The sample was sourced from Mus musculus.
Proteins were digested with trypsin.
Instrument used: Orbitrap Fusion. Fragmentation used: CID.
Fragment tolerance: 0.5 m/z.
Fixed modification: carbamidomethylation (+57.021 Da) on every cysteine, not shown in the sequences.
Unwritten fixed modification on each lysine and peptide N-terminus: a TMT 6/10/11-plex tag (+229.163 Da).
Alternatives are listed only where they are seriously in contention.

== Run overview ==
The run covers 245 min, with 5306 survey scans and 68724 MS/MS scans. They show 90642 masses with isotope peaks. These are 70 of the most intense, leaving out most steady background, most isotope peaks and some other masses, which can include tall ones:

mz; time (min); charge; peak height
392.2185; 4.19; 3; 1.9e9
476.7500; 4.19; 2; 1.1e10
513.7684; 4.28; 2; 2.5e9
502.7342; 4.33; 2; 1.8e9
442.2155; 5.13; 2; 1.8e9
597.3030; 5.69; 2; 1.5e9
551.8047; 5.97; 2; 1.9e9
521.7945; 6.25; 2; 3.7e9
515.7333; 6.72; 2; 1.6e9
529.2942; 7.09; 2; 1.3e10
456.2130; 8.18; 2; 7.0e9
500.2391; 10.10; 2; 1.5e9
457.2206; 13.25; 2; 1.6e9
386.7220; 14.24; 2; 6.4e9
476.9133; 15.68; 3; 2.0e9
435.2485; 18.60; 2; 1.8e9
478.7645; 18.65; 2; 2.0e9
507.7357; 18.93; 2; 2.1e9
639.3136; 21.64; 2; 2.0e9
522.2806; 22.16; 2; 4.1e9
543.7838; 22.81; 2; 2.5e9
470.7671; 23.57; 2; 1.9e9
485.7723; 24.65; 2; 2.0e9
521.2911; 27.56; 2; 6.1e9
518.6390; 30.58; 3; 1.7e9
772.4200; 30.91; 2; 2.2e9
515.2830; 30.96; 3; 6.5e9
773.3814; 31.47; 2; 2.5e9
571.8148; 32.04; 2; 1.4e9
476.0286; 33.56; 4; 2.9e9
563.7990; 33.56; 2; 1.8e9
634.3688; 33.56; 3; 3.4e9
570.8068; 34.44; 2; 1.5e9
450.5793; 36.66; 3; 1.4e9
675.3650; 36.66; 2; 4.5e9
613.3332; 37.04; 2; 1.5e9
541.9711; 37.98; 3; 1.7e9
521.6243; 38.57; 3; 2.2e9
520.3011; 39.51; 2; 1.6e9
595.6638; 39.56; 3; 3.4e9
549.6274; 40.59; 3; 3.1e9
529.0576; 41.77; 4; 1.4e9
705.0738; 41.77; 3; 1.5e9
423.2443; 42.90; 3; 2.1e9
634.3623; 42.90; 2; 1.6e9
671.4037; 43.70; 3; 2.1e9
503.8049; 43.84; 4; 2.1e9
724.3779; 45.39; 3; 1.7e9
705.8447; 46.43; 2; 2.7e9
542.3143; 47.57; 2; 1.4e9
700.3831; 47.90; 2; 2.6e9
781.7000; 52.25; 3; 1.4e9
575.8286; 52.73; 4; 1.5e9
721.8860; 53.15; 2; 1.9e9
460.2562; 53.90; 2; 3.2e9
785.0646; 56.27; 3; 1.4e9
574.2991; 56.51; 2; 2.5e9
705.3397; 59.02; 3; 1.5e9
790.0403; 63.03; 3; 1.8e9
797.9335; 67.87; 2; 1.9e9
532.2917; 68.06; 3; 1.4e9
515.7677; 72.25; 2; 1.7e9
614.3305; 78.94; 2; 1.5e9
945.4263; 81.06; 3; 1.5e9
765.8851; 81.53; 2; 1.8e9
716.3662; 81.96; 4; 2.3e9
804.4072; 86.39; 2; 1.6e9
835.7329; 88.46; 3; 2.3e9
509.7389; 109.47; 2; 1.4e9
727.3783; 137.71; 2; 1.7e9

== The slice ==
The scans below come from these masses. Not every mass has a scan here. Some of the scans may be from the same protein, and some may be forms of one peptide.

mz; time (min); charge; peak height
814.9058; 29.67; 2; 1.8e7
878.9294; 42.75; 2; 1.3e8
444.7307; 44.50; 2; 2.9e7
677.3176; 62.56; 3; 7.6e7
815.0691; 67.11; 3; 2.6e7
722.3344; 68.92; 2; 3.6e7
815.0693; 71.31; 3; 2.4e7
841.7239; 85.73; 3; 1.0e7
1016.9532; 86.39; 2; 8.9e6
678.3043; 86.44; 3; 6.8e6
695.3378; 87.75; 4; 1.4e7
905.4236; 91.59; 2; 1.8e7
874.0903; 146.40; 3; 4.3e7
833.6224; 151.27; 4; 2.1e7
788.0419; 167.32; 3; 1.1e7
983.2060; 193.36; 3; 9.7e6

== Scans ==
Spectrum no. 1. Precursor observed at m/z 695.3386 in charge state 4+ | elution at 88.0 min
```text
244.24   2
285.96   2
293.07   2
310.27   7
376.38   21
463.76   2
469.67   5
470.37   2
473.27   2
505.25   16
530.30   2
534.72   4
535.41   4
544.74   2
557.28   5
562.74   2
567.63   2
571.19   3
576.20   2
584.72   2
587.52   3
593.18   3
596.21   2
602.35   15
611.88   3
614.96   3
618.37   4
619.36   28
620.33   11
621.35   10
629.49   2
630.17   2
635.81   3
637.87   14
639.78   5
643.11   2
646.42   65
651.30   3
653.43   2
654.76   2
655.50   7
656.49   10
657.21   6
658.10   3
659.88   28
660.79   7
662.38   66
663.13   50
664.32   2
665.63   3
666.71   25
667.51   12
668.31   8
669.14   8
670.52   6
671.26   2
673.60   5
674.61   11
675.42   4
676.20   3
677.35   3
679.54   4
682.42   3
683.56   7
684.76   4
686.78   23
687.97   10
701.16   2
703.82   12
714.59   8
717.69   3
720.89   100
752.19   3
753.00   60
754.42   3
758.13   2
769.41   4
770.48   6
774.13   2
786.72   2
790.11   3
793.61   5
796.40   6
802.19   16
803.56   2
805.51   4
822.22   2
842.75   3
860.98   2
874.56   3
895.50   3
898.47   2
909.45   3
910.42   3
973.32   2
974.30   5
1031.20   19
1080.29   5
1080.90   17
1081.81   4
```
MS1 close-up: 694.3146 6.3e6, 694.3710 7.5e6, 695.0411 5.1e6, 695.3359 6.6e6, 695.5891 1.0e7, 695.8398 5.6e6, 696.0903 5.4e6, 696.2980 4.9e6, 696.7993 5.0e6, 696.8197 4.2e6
Assignments: 376.38 [y1], 505.25 [y2], 619.36 [y3], 637.87 [y9²⁺], 753.00 [b8²⁺], 1031.20 [b13²⁺], 1080.90 [b14²⁺], 602.35 [y3-NH3], 703.82 [b8-H3PO4²⁺], 620.33 [y3 13C]
Suggested sequence: YVES[Phospho]DDEKPTDENVNEK
Est. probability: 95%
From: Transcriptional regulator ATRX (Atrx, Q61687)

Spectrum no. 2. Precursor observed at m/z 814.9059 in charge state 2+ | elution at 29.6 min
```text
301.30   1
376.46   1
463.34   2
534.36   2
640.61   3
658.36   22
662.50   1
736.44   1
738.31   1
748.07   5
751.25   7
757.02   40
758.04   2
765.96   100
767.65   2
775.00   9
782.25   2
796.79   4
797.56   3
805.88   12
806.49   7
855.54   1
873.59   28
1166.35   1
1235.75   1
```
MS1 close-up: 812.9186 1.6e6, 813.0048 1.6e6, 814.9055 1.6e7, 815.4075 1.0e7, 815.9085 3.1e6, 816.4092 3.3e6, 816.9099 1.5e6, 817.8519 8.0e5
Assignments: 463.34 [y2], 534.36 [y3], 662.50 [y4], 873.59 [y6], 301.30 [b1], 855.54 [y6-H2O], 658.36 [b6-H3PO4], 765.96 [precursor-H3PO4²⁺], 805.88 [precursor-H2O²⁺]
Suggested sequence: ASGGSS[Phospho]PNQASK
Est. probability: 70%
Not ruled out: ASGGS[Phospho]SPNQASK, probability 15%; AS[Phospho]GGSSPNQASK, probability 10%
From: Synapsin-3 (Syn3, Q8JZP2)

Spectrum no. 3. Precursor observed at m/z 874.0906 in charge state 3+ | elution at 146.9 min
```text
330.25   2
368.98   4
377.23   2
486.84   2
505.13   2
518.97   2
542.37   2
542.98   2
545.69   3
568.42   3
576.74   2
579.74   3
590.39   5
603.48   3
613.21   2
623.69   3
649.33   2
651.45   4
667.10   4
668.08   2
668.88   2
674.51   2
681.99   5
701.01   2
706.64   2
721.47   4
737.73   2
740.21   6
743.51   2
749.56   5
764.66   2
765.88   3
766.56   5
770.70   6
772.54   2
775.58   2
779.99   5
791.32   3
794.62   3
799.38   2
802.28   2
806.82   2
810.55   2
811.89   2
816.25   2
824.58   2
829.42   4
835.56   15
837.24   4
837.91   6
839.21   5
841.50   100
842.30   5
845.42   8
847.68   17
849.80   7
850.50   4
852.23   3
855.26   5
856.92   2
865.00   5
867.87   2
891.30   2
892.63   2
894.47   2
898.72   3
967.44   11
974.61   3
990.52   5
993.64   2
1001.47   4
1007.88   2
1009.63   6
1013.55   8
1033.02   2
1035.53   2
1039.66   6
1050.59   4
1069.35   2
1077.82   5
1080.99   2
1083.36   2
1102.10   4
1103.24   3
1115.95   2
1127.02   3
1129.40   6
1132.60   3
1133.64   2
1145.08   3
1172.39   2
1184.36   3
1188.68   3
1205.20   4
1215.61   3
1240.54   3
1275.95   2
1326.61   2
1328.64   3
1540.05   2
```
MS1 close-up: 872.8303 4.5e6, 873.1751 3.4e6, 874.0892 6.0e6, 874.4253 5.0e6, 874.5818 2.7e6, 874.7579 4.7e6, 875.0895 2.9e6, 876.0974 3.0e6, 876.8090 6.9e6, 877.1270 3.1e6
Assignments: no ion series assigned
Suggested sequence: none found

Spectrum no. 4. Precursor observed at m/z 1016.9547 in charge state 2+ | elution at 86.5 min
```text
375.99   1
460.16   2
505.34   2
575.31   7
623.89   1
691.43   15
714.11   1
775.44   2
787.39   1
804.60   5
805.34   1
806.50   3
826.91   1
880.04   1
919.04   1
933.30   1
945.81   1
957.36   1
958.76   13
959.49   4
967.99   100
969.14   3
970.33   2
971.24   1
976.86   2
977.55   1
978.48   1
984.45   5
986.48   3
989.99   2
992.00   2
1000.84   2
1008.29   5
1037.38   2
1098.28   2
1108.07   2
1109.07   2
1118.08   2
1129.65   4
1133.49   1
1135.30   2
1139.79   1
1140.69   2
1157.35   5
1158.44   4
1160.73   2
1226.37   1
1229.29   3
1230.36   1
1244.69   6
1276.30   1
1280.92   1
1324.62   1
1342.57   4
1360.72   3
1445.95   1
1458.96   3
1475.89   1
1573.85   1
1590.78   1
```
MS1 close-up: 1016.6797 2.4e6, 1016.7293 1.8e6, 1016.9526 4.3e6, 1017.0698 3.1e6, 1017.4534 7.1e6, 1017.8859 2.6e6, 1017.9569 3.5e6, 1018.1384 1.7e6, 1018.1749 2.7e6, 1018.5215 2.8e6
Assignments: 505.34 [y2], 691.43 [y4], 806.50 [y5], 460.16 [b2], 575.31 [b3], 775.44 [b5], 1342.57 [b10], 1160.73 [y9-H3PO4], 1360.72 [y11-H3PO4], 1590.78 [y13-H3PO4], 1129.65 [b9-H3PO4], 1244.69 [b10-H3PO4], 967.99 [precursor-H3PO4²⁺]
Suggested sequence: DDDAETGLT[Phospho]DGEEK
Est. probability: 95%
From: Synaptotagmin-1 (Syt1, P46096)

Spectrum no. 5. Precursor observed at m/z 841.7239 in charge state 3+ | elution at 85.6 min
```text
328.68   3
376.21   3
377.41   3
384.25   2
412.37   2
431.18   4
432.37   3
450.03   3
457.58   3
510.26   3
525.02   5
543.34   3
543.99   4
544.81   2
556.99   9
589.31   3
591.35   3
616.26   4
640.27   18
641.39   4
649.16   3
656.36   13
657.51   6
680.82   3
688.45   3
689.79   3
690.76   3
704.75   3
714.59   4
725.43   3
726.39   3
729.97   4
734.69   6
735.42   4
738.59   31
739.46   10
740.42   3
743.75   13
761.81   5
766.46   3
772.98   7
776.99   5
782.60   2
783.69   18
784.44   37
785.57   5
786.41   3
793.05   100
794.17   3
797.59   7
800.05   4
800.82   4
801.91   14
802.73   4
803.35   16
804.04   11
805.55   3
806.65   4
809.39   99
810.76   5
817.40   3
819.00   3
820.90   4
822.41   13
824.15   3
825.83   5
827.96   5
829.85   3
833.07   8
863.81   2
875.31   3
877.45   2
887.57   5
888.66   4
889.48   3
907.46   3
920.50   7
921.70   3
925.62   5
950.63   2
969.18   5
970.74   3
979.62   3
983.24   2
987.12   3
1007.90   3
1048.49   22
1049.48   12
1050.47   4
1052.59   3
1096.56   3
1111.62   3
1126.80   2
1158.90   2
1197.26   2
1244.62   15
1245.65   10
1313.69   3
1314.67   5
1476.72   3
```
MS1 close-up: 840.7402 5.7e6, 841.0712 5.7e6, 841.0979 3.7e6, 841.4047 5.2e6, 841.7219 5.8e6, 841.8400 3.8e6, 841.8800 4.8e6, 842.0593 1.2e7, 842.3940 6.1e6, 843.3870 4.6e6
Assignments: 431.18 [y3], 656.36 [y5], 556.99 [y10²⁺], 640.27 [y11²⁺], 738.59 [y13²⁺], 510.26 [b2], 735.42 [b4], 920.50 [b6], 1048.49 [b7], 1244.62 [b9], 817.40 [y15-H3PO4²⁺], 412.37 [b2-H3PO4], 589.31 [b3-H2O], 822.41 [b6-H3PO4], 1313.69 [b10-H3PO4], 809.39 [precursor-H3PO4³⁺], 921.70 [b6 13C], 1049.48 [b7 13C], 1245.65 [b9 13C]
Suggested sequence: LS[Phospho]PQGQQPVS[Phospho]PQSGSPQQQR
Est. probability: 95%
From: Synapsin-3 (Syn3, Q8JZP2)

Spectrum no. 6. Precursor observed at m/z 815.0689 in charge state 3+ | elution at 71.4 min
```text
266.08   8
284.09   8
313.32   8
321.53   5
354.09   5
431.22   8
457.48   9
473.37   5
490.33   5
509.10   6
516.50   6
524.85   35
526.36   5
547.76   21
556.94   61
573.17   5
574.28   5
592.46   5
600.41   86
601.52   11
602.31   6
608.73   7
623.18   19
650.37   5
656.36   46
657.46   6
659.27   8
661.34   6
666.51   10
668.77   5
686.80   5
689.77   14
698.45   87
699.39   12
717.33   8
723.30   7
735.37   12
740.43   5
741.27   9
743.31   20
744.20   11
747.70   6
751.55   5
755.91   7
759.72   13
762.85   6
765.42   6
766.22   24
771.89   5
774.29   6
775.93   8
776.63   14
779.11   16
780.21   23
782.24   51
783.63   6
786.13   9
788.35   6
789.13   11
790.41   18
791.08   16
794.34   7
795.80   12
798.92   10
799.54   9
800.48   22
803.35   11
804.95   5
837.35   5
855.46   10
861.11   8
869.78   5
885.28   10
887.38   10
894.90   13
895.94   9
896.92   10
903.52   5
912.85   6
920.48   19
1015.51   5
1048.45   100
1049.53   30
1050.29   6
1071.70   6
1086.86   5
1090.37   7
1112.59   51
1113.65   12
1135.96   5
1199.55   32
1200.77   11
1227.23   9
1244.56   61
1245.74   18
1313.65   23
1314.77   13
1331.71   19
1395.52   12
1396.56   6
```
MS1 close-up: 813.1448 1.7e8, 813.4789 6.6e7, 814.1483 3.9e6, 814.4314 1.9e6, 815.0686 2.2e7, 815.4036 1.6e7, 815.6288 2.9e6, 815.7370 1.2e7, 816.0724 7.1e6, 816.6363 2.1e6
Against scan 5, this peptide measures about 79.96 Da lighter. Recurring here: scan 5's b4, b6, b7, b9, y3, y5 and y10²⁺. Moved by the same mass, divided by the ion's charge: scan 5's y11²⁺ to 600.41, y13²⁺ to 698.45.
Assignments: 431.22 [y3], 656.36 [y5], 743.31 [y6], 800.48 [y7], 887.38 [y8], 1015.51 [y9], 1112.59 [y10], 556.94 [y10²⁺], 1199.55 [y11], 600.41 [y11²⁺], 698.45 [y13²⁺], 735.37 [b4], 920.48 [b6], 1048.45 [b7], 1244.56 [b9], 1331.71 [b10], 666.51 [b10²⁺], 779.11 [b12²⁺], 894.90 [b15²⁺], 547.76 [y10-H2O²⁺], 717.33 [b4-H2O], 774.29 [b5-H2O], 903.52 [b6-NH3], 1313.65 [b10-H2O], 782.24 [precursor-H3PO4³⁺], 744.20 [y6 13C], 1049.53 [b7 13C], 1113.65 [y10 13C], 1245.74 [b9 13C], 1314.77 [b10-H2O 13C]
Suggested sequence: LS[Phospho]PQGQQPVSPQSGSPQQQR
Est. probability: 99%
From: Synapsin-3 (Syn3, Q8JZP2)

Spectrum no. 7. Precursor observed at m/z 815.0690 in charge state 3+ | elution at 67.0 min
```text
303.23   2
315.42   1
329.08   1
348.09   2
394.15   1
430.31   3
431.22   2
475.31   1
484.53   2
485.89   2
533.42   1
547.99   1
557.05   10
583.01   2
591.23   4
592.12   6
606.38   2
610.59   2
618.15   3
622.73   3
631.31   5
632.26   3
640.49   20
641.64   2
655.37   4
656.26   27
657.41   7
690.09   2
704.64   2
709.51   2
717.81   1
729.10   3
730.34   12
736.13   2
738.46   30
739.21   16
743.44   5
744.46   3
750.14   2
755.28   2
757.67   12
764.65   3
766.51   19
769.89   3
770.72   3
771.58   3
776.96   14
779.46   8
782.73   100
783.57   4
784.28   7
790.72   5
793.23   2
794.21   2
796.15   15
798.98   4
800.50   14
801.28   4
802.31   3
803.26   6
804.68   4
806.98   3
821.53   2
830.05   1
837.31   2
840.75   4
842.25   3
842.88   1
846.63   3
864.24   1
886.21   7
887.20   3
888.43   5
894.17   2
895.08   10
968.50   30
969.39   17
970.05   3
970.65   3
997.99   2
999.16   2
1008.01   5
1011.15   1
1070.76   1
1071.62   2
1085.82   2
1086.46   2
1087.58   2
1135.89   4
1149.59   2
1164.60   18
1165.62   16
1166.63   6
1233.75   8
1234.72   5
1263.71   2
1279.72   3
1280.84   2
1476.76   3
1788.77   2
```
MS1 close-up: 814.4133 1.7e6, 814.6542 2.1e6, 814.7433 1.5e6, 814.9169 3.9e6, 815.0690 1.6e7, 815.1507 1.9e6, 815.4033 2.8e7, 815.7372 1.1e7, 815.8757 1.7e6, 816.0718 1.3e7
The same precursor as scan 6, but 4 min earlier. A modification may sit on another residue here, which would move the fragments between the two sites. The peaks in common include scan 6's y5, y6, y7 and y10²⁺.
Assignments: 303.23 [y2], 656.26 [y5], 743.44 [y6], 800.50 [y7], 557.05 [y10²⁺], 640.49 [y11²⁺], 738.46 [y13²⁺], 1788.77 [y16], 895.08 [y16²⁺], 430.31 [b2], 655.37 [b4], 968.50 [b7], 1164.60 [b9], 591.23 [y11-H3PO4²⁺], 1233.75 [b10-H3PO4], 730.34 [b12-H3PO4²⁺], 769.89 [b12-H2O²⁺], 997.99 [b17-H2O²⁺], 782.73 [precursor-H3PO4³⁺], 744.46 [y6 13C], 969.39 [b7 13C], 1165.62 [b9 13C], 1234.72 [b10-H3PO4 13C]
Suggested sequence: LSPQGQQPVS[Phospho]PQSGSPQQQR
Est. probability: 85%
Not ruled out: LSPQGQQPVSPQS[Phospho]GSPQQQR, probability 10%
From: Synapsin-3 (Syn3, Q8JZP2)

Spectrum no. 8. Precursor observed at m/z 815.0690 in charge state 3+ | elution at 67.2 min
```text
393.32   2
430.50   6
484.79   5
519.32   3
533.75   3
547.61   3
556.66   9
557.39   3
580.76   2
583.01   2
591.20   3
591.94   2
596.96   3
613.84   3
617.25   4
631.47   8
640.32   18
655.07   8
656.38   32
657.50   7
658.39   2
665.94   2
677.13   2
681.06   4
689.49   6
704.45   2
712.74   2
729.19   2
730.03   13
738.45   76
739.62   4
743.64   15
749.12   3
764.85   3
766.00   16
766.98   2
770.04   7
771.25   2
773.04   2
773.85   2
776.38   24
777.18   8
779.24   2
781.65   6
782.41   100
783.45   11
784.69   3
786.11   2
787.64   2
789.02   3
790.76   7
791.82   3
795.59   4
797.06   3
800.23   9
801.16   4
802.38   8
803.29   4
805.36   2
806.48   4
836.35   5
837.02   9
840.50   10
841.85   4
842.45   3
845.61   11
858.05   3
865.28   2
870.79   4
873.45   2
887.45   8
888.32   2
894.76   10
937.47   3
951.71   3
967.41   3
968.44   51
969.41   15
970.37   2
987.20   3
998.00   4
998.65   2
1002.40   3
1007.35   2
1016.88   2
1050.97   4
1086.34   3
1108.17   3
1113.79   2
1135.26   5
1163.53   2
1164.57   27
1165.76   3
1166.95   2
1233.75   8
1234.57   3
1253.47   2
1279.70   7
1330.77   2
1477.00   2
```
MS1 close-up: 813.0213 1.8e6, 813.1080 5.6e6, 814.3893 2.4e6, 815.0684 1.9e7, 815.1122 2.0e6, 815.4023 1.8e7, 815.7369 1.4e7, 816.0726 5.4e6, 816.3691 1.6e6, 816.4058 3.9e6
The same precursor as scan 7 and at about the same time. Recurring here: that scan's b7, b9, y5, y6, y7, y10²⁺, y11²⁺ and y13²⁺.
Assignments: 656.38 [y5], 743.64 [y6], 800.23 [y7], 887.45 [y8], 556.66 [y10²⁺], 640.32 [y11²⁺], 738.45 [y13²⁺], 1050.97 [y19²⁺], 840.50 [b6], 968.44 [b7], 1164.57 [b9], 1233.75 [b10-H3PO4], 1330.77 [b11-H3PO4], 845.61 [b15-H3PO4²⁺], 730.03 [b12-H3PO4²⁺ or y13-NH3²⁺], 802.38 [y14²⁺ or b14-H3PO4²⁺], 894.76 [y16²⁺ or b15²⁺], 782.41 [precursor-H3PO4³⁺], 657.50 [y5 13C], 801.16 [y7 13C], 888.32 [y8 13C], 969.41 [b7 13C], 1165.76 [b9 13C], 1234.57 [b10-H3PO4 13C]
Suggested sequence: LSPQGQQPVS[Phospho]PQSGSPQQQR
Est. probability: 95%
From: Synapsin-3 (Syn3, Q8JZP2)

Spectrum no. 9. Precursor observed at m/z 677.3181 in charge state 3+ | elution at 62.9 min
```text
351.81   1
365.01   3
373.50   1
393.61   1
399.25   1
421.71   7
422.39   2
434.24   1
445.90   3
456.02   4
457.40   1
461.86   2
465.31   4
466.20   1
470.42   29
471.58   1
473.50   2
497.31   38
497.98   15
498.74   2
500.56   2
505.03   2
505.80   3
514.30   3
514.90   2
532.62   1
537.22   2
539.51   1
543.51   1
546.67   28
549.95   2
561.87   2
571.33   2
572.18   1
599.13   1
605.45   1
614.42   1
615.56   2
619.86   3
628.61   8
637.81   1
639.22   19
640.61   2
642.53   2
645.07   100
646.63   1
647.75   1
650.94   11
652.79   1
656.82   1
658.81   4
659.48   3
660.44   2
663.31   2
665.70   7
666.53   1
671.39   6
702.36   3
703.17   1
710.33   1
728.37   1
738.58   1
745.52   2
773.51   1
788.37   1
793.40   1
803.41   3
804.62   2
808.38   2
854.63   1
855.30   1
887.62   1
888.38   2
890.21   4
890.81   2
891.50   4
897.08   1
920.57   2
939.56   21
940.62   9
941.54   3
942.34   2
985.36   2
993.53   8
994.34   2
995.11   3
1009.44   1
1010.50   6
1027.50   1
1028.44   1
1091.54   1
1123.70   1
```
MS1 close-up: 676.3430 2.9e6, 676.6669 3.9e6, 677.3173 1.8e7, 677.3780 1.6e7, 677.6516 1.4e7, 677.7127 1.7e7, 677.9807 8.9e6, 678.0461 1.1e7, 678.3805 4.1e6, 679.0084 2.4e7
Assignments: 702.36 [y6], 803.41 [y7], 445.90 [y8²⁺], 1010.50 [b7-NH3], 659.48 [b11-H3PO4²⁺], 645.07 [precursor-H3PO4³⁺], 703.17 [y6 13C]
Suggested sequence: SQSLT[Phospho]NSLSTSDTSHR
Est. probability: 55%
Not ruled out: SQS[Phospho]LTNSLSTSDTSHR, probability 25%; S[Phospho]QSLTNSLSTSDTSHR, probability 15%
From: Synapsin-3 (Syn3, Q8JZP2)

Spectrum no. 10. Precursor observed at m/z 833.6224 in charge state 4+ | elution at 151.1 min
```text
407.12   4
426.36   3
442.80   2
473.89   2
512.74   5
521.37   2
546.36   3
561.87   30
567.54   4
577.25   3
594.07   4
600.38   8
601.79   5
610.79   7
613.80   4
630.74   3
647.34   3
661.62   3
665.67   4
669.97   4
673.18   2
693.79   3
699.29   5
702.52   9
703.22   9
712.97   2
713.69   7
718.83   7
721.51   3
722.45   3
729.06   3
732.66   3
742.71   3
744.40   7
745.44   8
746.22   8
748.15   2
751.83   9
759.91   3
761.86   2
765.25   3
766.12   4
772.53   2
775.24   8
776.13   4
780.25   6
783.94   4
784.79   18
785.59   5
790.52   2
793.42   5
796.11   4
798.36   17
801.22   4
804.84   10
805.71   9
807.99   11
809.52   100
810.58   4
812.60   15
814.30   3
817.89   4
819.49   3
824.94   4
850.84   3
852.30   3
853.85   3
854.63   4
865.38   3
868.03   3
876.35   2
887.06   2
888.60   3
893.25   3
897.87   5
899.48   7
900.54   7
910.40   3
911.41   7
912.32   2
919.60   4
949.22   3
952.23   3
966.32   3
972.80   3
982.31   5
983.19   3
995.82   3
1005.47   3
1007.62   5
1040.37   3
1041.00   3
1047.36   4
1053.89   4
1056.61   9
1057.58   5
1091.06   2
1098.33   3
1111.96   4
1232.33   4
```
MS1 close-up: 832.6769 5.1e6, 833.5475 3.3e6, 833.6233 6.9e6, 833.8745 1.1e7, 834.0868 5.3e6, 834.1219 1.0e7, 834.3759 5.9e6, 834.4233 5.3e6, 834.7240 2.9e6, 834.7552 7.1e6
Assignments: no ion series assigned
Suggested sequence: unassigned

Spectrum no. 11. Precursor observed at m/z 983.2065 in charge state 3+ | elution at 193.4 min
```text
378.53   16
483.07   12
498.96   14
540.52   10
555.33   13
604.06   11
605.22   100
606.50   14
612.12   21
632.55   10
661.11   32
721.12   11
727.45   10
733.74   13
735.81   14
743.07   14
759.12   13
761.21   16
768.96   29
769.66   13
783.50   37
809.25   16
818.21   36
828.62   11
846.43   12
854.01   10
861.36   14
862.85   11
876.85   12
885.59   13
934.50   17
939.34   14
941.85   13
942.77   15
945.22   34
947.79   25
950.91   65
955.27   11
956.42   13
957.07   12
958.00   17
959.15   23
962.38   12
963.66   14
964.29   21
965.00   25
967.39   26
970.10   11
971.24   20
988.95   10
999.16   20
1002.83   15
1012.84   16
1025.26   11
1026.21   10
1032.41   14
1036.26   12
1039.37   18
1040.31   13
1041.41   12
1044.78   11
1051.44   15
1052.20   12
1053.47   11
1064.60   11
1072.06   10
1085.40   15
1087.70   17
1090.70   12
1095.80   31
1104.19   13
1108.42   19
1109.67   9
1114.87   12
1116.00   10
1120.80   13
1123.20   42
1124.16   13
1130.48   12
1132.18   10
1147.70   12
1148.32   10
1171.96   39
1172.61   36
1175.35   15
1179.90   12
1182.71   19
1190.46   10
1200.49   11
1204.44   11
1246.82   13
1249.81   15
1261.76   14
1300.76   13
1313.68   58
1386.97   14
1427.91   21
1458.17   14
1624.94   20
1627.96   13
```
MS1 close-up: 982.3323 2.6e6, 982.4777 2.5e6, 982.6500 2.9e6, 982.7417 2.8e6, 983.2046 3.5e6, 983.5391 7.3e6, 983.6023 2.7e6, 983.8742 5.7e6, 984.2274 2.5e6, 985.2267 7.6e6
Assignments: 605.22 [y5], 846.43 [y7], 1087.70 [y9], 1427.91 [y12], 1627.96 [y14], 540.52 [b5²⁺], 661.11 [b7²⁺], 761.21 [b9²⁺], 818.21 [b10²⁺], 1108.42 [b15²⁺], 1172.61 [b16²⁺], 378.53 [b3-H3PO4²⁺], 1109.67 [b6-H3PO4], 555.33 [b6-H3PO4²⁺], 612.12 [b7-H3PO4²⁺], 768.96 [b10-H3PO4²⁺], 1002.83 [b14-H3PO4²⁺], 1123.20 [b16-H3PO4²⁺], 1313.68 [y11 or b19²⁺], 950.91 [precursor-H3PO4³⁺]
Suggested sequence: KVS[Phospho]LLQIAENPELQLQPEGFR
Est. probability: 99%
From: Kelch domain-containing protein 7A (Klhdc7a, A2APT9)

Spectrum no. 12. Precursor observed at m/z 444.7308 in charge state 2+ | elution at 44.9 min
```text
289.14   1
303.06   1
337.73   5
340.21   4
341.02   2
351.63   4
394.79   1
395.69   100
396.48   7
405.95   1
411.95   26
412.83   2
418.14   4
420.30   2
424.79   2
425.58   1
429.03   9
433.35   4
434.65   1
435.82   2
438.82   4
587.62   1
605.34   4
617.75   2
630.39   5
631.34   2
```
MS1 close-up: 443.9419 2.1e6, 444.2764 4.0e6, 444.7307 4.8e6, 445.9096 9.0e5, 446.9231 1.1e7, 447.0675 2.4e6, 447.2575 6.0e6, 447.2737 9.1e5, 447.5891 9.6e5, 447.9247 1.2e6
Assignments: no ion series assigned
Suggested sequence: not identified

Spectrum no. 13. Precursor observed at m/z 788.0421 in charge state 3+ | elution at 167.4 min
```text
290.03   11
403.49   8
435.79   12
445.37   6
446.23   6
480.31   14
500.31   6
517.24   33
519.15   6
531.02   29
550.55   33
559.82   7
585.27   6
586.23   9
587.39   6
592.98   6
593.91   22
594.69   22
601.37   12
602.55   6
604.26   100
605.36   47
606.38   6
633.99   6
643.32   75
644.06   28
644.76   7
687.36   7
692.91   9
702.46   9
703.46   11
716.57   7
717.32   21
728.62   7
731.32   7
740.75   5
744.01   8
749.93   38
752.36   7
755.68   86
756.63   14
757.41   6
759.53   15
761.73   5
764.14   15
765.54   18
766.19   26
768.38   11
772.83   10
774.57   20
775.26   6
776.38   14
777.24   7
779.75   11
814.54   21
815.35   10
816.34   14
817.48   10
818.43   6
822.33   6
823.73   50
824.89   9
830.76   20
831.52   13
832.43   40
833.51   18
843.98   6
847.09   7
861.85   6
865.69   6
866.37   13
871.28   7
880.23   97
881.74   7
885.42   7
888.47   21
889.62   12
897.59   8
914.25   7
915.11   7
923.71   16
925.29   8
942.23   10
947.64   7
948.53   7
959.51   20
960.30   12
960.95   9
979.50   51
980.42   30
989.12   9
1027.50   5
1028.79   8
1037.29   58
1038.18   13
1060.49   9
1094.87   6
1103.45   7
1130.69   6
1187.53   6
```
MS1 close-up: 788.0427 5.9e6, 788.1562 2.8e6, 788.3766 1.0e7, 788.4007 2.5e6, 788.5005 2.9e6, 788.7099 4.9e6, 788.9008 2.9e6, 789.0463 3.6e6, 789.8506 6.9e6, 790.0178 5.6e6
Assignments: 290.03 [y2], 517.24 [y4], 604.26 [y5], 717.32 [y6], 832.43 [y7], 979.50 [y8], 702.46 [y12²⁺], 445.37 [b3], 601.37 [b5], 888.47 [b8], 531.02 [b10²⁺], 766.19 [b14²⁺], 880.23 [b16²⁺], 923.71 [b17²⁺], 1037.29 [b19²⁺], 550.55 [b11-H2O²⁺], 593.91 [b12-H3PO4²⁺], 774.57 [b15-H3PO4²⁺], 823.73 [y15²⁺ or b15²⁺], 959.51 [b9 or y18²⁺], 1060.49 [b10 or y9-H2O], 755.68 [precursor-H3PO4³⁺], 602.55 [b5 13C], 605.36 [y5 13C], 833.51 [y7 13C], 889.62 [b8 13C]
Suggested sequence: GTGGVDTAATGS[Phospho]VFDISNLDR
Est. probability: 90%
Not ruled out: GTGGVDTAAT[Phospho]GSVFDISNLDR, probability 10%
From: Creatine kinase U-type, mitochondrial (Ckmt1, P30275)

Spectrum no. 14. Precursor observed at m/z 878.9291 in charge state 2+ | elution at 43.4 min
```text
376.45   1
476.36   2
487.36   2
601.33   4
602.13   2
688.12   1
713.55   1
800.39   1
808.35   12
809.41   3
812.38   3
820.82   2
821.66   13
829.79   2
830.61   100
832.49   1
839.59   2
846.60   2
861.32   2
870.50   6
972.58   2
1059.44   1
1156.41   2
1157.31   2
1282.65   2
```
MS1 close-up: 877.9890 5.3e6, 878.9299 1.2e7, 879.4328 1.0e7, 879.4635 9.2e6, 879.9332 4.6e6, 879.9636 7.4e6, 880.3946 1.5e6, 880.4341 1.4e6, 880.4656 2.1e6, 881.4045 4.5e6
Assignments: 601.33 [y3], 1156.41 [b8], 800.39 [b6-H3PO4], 602.13 [y3 13C], 1157.31 [b8 13C]
Suggested sequence: STS[Phospho]QQGEEPQK
Est. probability: 35%
Not ruled out: S[Phospho]TSQQGEEPQK, probability 30%; ST[Phospho]SQQGEEPQK, probability 20%
From: Synapsin-3 (Syn3, Q8JZP2)

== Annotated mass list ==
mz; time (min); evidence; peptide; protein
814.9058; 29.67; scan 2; ASGGSS[Phospho]PNQASK (site uncertain); Syn3
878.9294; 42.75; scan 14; STS[Phospho]QQGEEPQK (site uncertain); Syn3
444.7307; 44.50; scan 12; not assigned; -
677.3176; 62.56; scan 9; SQSLT[Phospho]NSLSTSDTSHR (site uncertain); Syn3
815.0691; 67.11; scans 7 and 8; LSPQGQQPVS[Phospho]PQSGSPQQQR; Syn3
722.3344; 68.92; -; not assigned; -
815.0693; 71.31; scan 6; LS[Phospho]PQGQQPVSPQSGSPQQQR; Syn3
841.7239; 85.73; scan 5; LS[Phospho]PQGQQPVS[Phospho]PQSGSPQQQR; Syn3
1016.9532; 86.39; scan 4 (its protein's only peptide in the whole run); DDDAETGLT[Phospho]DGEEK; Syt1 (rests on one peptide)
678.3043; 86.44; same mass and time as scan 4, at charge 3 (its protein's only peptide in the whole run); DDDAETGLT[Phospho]DGEEK; Syt1 (rests on one peptide)
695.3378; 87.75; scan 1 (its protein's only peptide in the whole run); YVES[Phospho]DDEKPTDENVNEK; Atrx (rests on one peptide)
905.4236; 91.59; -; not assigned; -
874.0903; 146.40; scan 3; not assigned; -
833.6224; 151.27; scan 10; not assigned; -
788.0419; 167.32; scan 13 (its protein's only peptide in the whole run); GTGGVDTAATGS[Phospho]VFDISNLDR (site uncertain); Ckmt1 (rests on one peptide)
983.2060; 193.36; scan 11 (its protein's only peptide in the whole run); KVS[Phospho]LLQIAENPELQLQPEGFR; Klhdc7a (rests on one peptide)

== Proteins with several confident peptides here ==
- Scans 2, 5, 6, 7, 8, 9 and 14: 4 peptides of Synapsin-3 (Syn3, Q8JZP2). These scans cover residues 460-479, 489-500, 517-527 and 538-553 of its 579 residues.